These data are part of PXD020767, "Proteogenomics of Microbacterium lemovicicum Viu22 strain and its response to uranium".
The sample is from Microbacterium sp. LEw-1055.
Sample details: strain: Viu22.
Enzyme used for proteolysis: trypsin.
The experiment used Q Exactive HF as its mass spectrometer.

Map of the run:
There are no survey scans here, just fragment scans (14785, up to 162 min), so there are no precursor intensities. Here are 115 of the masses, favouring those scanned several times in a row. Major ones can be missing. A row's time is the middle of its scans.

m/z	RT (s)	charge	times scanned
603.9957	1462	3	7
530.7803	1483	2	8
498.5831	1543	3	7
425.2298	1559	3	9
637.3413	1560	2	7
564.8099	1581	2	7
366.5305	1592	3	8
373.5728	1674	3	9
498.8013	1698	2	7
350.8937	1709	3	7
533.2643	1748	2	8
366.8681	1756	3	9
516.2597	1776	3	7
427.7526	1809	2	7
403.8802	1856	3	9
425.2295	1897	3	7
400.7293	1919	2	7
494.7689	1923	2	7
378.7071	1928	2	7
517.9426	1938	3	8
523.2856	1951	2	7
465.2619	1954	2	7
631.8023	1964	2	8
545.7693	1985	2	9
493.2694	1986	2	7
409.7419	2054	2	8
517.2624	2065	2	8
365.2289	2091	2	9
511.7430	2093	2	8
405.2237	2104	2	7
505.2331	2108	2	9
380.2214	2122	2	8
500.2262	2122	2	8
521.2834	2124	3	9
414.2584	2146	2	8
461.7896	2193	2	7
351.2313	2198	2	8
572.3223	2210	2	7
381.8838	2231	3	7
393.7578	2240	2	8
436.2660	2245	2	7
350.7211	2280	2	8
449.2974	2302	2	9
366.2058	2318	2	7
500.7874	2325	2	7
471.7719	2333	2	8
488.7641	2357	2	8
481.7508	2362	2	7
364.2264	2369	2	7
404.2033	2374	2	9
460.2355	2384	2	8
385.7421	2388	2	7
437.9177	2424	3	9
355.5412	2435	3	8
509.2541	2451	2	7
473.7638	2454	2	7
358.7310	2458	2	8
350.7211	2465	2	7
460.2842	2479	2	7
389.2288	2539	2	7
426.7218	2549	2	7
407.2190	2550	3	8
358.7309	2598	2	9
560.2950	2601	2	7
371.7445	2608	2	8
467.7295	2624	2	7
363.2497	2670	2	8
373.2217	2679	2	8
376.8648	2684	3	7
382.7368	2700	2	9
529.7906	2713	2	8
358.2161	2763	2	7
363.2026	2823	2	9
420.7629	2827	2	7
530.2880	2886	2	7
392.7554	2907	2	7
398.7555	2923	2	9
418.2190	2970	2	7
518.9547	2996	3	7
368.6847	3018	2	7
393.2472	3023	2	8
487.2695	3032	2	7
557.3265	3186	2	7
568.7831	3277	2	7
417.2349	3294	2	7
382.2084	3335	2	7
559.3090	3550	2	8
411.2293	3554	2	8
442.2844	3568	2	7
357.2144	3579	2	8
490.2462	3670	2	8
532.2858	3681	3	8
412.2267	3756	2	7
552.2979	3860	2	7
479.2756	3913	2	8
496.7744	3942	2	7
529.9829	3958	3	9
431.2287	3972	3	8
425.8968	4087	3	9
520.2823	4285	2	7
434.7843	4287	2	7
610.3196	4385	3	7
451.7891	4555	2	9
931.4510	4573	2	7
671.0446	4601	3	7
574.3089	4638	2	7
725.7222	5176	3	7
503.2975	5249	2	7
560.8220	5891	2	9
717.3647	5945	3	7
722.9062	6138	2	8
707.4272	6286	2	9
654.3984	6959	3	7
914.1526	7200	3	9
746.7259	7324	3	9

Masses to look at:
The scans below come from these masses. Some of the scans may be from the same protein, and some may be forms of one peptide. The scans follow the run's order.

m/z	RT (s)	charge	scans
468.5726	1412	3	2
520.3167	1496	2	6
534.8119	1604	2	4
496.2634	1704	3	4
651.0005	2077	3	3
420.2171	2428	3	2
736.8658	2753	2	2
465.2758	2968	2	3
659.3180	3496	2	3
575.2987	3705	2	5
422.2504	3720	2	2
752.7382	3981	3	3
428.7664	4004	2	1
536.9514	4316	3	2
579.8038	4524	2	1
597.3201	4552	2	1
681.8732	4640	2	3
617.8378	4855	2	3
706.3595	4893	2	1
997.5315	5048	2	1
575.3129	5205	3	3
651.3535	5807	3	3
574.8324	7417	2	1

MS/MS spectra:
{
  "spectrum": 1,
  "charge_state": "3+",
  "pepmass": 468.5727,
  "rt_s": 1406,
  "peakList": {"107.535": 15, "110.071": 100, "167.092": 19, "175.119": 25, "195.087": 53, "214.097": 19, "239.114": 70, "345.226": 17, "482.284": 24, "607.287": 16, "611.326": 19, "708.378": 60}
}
Best match: THLDTGAPEHGLR - 0.99
Peak identities: imm(H) 110.071, int HG-CO 167.092, y1 175.119, int HG 195.087, b2 239.114, y3 345.226, y4 482.284, b6-H2O 607.287, y5 611.326, y6 708.378

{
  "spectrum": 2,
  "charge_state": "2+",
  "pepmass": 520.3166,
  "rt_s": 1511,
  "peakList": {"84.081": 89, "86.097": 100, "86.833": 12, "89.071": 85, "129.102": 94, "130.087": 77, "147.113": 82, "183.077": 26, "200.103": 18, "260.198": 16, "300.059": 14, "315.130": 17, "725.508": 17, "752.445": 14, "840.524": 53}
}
Best match: AQDVRPIIK - 0.99
Source protein: Large ribosomal subunit protein bL33 (rpmG, A0A147F100, Microbacterium testaceum)
Peak identities: imm(K-NH3) 84.081, imm(L/I) 86.097, y1-H2O 129.102, y1-NH3 130.087, y1 147.113, b2-NH3 183.077, b2 200.103, y2 260.198, b3 315.130, y6 725.508, y7 840.524

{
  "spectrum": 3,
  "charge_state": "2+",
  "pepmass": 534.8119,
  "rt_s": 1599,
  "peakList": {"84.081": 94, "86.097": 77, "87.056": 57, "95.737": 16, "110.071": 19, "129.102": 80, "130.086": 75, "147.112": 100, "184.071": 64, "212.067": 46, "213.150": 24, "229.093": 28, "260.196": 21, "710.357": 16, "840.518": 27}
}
Best match: NNPDRIVLK - 0.50; or NNPDRLVLK - 0.50
Source protein: Large ribosomal subunit protein bL33 (rpmG, A0A147F100, Microbacterium testaceum)
Peak identities for the first candidate: imm(K-NH3) 84.081, imm(L/I) 86.097, a1 87.056, y1-H2O 129.102, y1-NH3 130.086, y1 147.112, b2-NH3 212.067, b2 229.093, y2 260.196, b6 710.357

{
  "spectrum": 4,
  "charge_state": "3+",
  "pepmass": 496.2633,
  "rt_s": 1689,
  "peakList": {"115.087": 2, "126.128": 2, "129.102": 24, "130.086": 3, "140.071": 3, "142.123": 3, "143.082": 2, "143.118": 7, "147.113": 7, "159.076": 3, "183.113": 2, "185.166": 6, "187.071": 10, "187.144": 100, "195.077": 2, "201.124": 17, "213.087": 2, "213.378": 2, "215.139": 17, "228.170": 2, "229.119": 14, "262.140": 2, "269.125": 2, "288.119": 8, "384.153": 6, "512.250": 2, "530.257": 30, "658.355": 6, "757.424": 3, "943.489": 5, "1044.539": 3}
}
Best match: TLVETGEVKPGNDK - 0.99
Peak identities: y1-H2O 129.102, y1-NH3 130.086, y1 147.113, int TG 159.076, int GE 187.071, a2 187.144, int VE-CO 201.124, b2 215.139, int VK 228.170, int VE 229.119, y2 262.140, int PGN 269.125, int ETG 288.119, int PGND 384.153, y5-H2O 512.250, y5 530.257, y6 658.355, y7 757.424, y9 943.489, y10 1044.539

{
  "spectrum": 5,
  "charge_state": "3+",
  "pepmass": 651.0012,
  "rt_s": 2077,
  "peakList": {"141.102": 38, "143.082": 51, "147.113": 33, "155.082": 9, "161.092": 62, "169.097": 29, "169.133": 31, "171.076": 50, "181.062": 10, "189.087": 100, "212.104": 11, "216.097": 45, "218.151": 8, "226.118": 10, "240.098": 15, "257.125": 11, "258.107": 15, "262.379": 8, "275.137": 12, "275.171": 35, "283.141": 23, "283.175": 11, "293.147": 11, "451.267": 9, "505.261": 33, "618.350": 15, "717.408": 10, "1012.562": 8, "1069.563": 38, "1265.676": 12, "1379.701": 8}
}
Best match: STSQPAGGPVGGTHVITEGAK - 0.99
Peak identities: int PA-CO 141.102, y1 147.113, int GP 155.082, a2 161.092, int PA 169.097, b2-H2O 171.076, b2 189.087, int GGP 212.104, int SQ 216.097, y2 218.151, int QP 226.118, b3-H2O 258.107, y3 275.171, int PAGG 283.141, int THVI 451.267, y5 505.261, y6 618.350, y7 717.408, y10 1012.562, y11 1069.563, y13 1265.676, y15 1379.701

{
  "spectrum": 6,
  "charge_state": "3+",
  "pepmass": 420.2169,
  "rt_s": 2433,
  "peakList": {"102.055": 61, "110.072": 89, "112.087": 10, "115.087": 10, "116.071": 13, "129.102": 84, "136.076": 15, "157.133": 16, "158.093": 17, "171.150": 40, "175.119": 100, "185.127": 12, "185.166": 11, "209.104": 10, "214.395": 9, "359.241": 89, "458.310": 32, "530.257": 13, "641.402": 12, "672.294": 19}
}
Best match: none found

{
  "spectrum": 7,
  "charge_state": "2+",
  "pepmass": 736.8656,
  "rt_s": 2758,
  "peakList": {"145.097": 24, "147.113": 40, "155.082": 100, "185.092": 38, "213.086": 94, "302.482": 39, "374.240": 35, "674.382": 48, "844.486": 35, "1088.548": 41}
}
Best match: ATDPDEGLTQANIK - 0.90
Peak identities: a2 145.097, y1 147.113, b2-H2O 155.082, int DP-CO 185.092, int DP 213.086, y3 374.240, y6 674.382, y8 844.486, y10 1088.548

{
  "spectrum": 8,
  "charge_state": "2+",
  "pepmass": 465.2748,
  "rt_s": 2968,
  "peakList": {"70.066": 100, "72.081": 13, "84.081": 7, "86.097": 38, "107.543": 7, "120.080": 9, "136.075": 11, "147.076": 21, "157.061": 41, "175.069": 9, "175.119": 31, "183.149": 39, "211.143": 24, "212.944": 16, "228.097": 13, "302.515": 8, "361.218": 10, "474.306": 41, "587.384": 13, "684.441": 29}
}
Best match: SSAPLLSVR - 0.99
Peak identities: imm(P) 70.066, imm(V) 72.081, imm(L/I) 86.097, a2 147.076, b2-H2O 157.061, b2 175.069, y1 175.119, int PL-CO 183.149, int PL 211.143, b3-H2O 228.097, y3 361.218, y4 474.306, y5 587.384, y6 684.441

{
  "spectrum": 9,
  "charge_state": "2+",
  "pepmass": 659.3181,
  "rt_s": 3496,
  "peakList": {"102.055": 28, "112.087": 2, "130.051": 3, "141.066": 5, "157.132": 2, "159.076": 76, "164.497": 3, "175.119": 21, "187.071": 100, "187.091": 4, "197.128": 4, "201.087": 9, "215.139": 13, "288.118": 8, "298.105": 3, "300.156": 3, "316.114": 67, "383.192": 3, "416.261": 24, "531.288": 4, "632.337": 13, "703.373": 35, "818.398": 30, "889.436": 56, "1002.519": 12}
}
Best match: DAEIADATDQLR - 0.99
Peak identities: imm(E) 102.055, imm(R-NH3) 112.087, a2 159.076, y1 175.119, b2 187.071, int AE 201.087, a3 288.118, b3-H2O 298.105, int IAD 300.156, b3 316.114, y3 416.261, y4 531.288, y5 632.337, y6 703.373, y7 818.398, y8 889.436, y9 1002.519

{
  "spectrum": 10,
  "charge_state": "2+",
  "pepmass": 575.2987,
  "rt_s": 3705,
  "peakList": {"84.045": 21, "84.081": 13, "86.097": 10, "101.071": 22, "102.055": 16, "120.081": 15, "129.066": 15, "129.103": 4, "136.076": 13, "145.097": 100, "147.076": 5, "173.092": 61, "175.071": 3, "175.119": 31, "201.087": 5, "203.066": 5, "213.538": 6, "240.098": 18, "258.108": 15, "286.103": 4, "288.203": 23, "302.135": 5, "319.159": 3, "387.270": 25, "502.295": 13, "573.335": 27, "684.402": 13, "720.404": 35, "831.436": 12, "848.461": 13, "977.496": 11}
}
Best match: TAEQFADVIR - 0.99
Peak identities: imm(E-H2O) 84.045, imm(L/I) 86.097, imm(Q) 101.071, imm(E) 102.055, imm(F) 120.081, a2 145.097, b2 173.092, y1 175.119, int AE 201.087, int EQ-H2O 240.098, int EQ 258.108, y2 288.203, b3 302.135, y3 387.270, y4 502.295, y5 573.335, y6 720.404, y7-NH3 831.436, y7 848.461, y8 977.496

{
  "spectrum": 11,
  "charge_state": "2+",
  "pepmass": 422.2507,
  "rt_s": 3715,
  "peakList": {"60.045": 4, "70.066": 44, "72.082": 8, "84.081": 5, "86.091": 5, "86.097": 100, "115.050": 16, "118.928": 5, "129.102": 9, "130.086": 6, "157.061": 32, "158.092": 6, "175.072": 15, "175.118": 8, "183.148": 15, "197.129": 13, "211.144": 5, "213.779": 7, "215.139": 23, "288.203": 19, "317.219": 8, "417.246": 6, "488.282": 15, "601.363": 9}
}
Best match: ELLAELR - 0.99
Source protein: Response regulator (PWF71_04550, A0AAJ6APU4, Microbacterium maritypicum)
Peak identities: imm(L/I) 86.097, y1-NH3 158.092, y1 175.118, a2 215.139, y2 288.203, y3 417.246, y4 488.282, y5 601.363

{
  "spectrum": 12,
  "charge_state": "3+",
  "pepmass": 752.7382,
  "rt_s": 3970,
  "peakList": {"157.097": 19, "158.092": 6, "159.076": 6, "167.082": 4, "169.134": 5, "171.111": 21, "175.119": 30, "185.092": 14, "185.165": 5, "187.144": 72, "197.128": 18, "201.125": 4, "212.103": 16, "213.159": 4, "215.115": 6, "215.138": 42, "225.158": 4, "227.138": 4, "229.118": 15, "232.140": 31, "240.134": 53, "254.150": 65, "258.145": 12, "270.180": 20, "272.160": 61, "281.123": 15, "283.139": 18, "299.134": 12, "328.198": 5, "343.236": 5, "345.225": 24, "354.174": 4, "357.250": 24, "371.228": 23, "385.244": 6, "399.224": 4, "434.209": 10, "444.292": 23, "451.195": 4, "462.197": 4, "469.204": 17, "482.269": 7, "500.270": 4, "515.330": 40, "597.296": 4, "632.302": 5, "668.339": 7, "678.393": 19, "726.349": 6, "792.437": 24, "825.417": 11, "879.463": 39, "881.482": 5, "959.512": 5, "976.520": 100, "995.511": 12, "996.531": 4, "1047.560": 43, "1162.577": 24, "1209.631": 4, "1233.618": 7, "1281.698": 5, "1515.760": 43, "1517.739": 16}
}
Best match: ITGLVEKPNAADAPSNYAVIGR - 0.99
Peak identities: int PS-CO 157.097, y1-NH3 158.092, int TG 159.076, int PS-H2O 167.082, int GL 171.111, y1 175.119, int PS 185.092, int LV-CO 185.165, a2 187.144, b2-H2O 197.128, int VE-CO 201.125, int PN 212.103, int LV 213.159, y2-NH3 215.115, b2 215.138, int VE 229.118, y2 232.140, int EK-H2O 240.134, b3-H2O 254.150, int EK 258.145, int GLV 270.180, b3 272.160, int PSN-H2O 281.123, int PNA 283.139, int PSN 299.134, y3-NH3 328.198, y3 345.225, int PNAA 354.174, a4 357.250, b7²⁺ 371.228, b4 385.244, int GLVE 399.224, y4 444.292, int PSNY 462.197, int PNAAD 469.204, y5 515.330, int PSNYAV 632.302, y6 678.393, y7 792.437, y8 879.463, y9 976.520, y10 1047.560, y11 1162.577, b12 1209.631, y12 1233.618, y15 1515.760

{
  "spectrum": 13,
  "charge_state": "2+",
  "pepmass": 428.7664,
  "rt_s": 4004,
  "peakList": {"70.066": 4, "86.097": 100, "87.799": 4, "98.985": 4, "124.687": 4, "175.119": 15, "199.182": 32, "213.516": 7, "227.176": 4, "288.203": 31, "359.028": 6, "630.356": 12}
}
Best match: LLLNDLR - 0.60
Peak identities: imm(L/I) 86.097, y1 175.119, a2 199.182, b2 227.176, y2 288.203, y5 630.356

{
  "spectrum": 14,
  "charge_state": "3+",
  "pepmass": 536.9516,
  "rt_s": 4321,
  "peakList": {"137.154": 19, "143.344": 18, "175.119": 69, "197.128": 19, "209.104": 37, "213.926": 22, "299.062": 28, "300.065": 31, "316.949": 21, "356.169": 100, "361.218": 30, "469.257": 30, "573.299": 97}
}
Best match: AHFIPVEELPDSVR - 0.90
Peak identities: y1 175.119, int PV 197.128, b2 209.104, b3 356.169, y3 361.218, b4 469.257, y5 573.299

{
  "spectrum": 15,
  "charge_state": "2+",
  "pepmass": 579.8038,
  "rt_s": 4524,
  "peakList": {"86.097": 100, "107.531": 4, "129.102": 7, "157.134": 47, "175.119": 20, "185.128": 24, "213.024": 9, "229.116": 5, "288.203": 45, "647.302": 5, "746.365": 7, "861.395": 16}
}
Best match: ALIDVEDDIR - 0.99
Peak identities: imm(L/I) 86.097, a2 157.134, y1 175.119, b2 185.128, y2 288.203, y5 647.302, y6 746.365, y7 861.395

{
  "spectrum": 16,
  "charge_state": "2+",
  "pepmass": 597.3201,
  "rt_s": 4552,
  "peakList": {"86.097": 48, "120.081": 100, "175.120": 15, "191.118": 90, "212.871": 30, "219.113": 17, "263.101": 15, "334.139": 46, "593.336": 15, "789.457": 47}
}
Best match: AFDAPVALAYR - 0.99
Peak identities: imm(L/I) 86.097, imm(F) 120.081, y1 175.120, a2 191.118, b2 219.113, int FD 263.101, b3 334.139, y5 593.336, y7 789.457

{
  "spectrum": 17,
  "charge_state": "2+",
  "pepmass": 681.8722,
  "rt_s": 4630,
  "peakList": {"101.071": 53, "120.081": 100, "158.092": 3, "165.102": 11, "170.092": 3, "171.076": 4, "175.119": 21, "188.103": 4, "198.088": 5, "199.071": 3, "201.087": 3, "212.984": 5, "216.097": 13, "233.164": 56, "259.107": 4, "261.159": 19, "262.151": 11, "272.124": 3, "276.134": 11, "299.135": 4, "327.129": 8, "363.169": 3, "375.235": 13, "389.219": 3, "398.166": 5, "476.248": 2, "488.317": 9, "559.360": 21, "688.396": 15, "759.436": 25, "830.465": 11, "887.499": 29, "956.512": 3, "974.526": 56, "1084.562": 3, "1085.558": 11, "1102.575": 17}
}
Best match: LFQSGAAEAILSR - 0.99
Peak identities: imm(Q) 101.071, imm(F) 120.081, y1-NH3 158.092, y1 175.119, int QS-CO 188.103, int QS-H2O 198.088, int AE 201.087, int QS 216.097, a2 233.164, b2 261.159, y2 262.151, int AAE 272.124, int FQ 276.134, int FQS 363.169, y3 375.235, b3 389.219, b4 476.248, y4 488.317, y5 559.360, y6 688.396, y7 759.436, y8 830.465, y9 887.499, y10-H2O 956.512, y10 974.526, b11-NH3 1084.562, y11-NH3 1085.558, y11 1102.575

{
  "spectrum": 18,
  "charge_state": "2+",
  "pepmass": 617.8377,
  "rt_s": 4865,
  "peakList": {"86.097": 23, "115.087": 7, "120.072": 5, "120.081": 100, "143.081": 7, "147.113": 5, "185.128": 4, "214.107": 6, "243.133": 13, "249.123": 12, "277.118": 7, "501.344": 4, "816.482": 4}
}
Best match: AAFESLDLAAVK - 0.90
Peak identities: imm(L/I) 86.097, a2 115.087, imm(F) 120.081, b2 143.081, y1 147.113, int LA 185.128, int FE-CO 249.123, int FE 277.118, y5 501.344, y8 816.482

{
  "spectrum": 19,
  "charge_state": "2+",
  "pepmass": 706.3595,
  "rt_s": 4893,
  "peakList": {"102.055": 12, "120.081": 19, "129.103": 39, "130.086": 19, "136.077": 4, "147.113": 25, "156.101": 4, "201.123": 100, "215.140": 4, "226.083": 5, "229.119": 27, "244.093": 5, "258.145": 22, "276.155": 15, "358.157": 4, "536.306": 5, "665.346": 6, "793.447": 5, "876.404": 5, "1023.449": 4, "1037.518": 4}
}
Best match: DLENFKEFIEK - 0.99
Peak identities: imm(E) 102.055, imm(F) 120.081, y1-H2O 129.103, y1-NH3 130.086, y1 147.113, a2 201.123, int EN-H2O 226.083, b2 229.119, int EN 244.093, y2-H2O 258.145, y2 276.155, b3 358.157, y4 536.306, y5 665.346, y6 793.447, b7 876.404, y8-NH3 1037.518

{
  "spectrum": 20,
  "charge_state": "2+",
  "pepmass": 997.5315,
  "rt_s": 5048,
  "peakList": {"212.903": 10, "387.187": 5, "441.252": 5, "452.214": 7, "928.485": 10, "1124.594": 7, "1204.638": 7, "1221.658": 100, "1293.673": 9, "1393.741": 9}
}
Best match: SALDTLTAPPVGGPTLAQER - 0.90
Peak identities: b4 387.187, y9 928.485, y11 1124.594, y12-NH3 1204.638, y12 1221.658, y14 1393.741

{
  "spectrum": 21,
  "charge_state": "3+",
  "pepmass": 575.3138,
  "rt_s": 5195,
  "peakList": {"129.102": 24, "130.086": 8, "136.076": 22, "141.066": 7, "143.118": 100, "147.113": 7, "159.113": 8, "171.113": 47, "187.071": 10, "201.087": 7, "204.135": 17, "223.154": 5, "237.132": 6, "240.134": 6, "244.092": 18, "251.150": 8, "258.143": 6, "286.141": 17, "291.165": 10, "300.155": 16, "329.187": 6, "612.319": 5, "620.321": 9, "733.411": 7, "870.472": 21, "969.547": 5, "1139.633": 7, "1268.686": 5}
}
Best match: VADGIEGLVHISELSGK - 0.99
Source protein: Small ribosomal subunit protein bS1 (rpsA, A0A147FBD4, Microbacterium testaceum)
Peak identities: y1-H2O 129.102, y1-NH3 130.086, a2 143.118, y1 147.113, b2 171.113, int AD 187.071, y2 204.135, int HI-CO 223.154, int ADG 244.092, int HI 251.150, a3 258.143, b3 286.141, y3 291.165, int GIE 300.155, y6 620.321, y7 733.411, y8 870.472, y9 969.547, y11 1139.633, y12 1268.686

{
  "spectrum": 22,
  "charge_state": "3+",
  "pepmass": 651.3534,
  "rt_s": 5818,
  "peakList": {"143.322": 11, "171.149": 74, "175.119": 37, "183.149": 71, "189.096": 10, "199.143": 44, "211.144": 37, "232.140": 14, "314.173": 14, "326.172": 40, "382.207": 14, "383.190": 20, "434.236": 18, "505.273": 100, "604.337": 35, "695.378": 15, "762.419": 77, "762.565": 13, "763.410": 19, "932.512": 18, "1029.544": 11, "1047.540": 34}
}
Best match: VVDPLGNPIDGLGTVATTGR - 0.99
Peak identities: a2 171.149, y1 175.119, int PL-CO 183.149, b2 199.143, int PL 211.144, y2 232.140, b3 314.173, int DPL 326.172, int PLGN 382.207, int DPLG 383.190, y4 434.236, y5 505.273, y6 604.337, b7 695.378, y8 762.419, y10 932.512, y11-H2O 1029.544, y11 1047.540

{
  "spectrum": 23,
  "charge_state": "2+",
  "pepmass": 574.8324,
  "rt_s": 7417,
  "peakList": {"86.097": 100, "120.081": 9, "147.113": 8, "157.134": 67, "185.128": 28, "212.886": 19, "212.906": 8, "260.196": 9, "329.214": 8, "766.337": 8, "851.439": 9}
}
Best match: ALLDFLTDLK - 0.90
Peak identities: imm(L/I) 86.097, imm(F) 120.081, y1 147.113, a2 157.134, b2 185.128, y2 260.196, y7 851.439

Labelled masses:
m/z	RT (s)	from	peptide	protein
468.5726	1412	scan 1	THLDTGAPEHGLR	-
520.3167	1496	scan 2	AQDVRPIIK	rpmG
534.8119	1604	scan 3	NNPDRIVLK (I or L uncertain)	rpmG
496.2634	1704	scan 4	TLVETGEVKPGNDK	-
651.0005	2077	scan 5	STSQPAGGPVGGTHVITEGAK	-
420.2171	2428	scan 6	unknown	-
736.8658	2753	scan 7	ATDPDEGLTQANIK	-
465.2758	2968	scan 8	SSAPLLSVR	-
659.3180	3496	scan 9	DAEIADATDQLR	-
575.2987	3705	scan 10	TAEQFADVIR	-
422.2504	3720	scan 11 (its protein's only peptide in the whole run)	ELLAELR	Response regulator (A0AAJ6APU4) (rests on one peptide)
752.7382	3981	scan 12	ITGLVEKPNAADAPSNYAVIGR	-
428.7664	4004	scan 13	LLLNDLR (uncertain)	-
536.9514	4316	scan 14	AHFIPVEELPDSVR	-
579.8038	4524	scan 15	ALIDVEDDIR	-
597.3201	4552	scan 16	AFDAPVALAYR	-
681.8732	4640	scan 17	LFQSGAAEAILSR	-
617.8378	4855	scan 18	AAFESLDLAAVK	-
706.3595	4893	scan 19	DLENFKEFIEK	-
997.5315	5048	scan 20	SALDTLTAPPVGGPTLAQER	-
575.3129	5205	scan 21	VADGIEGLVHISELSGK	rpsA
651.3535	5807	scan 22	VVDPLGNPIDGLGTVATTGR	-
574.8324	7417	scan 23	ALLDFLTDLK	-

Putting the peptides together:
- Scans 2 and 3: 2 peptides of Large ribosomal subunit protein bL33 (rpmG, A0A147F100, Microbacterium testaceum). These scans cover residues 5-13 and 32-40 of its 56 residues.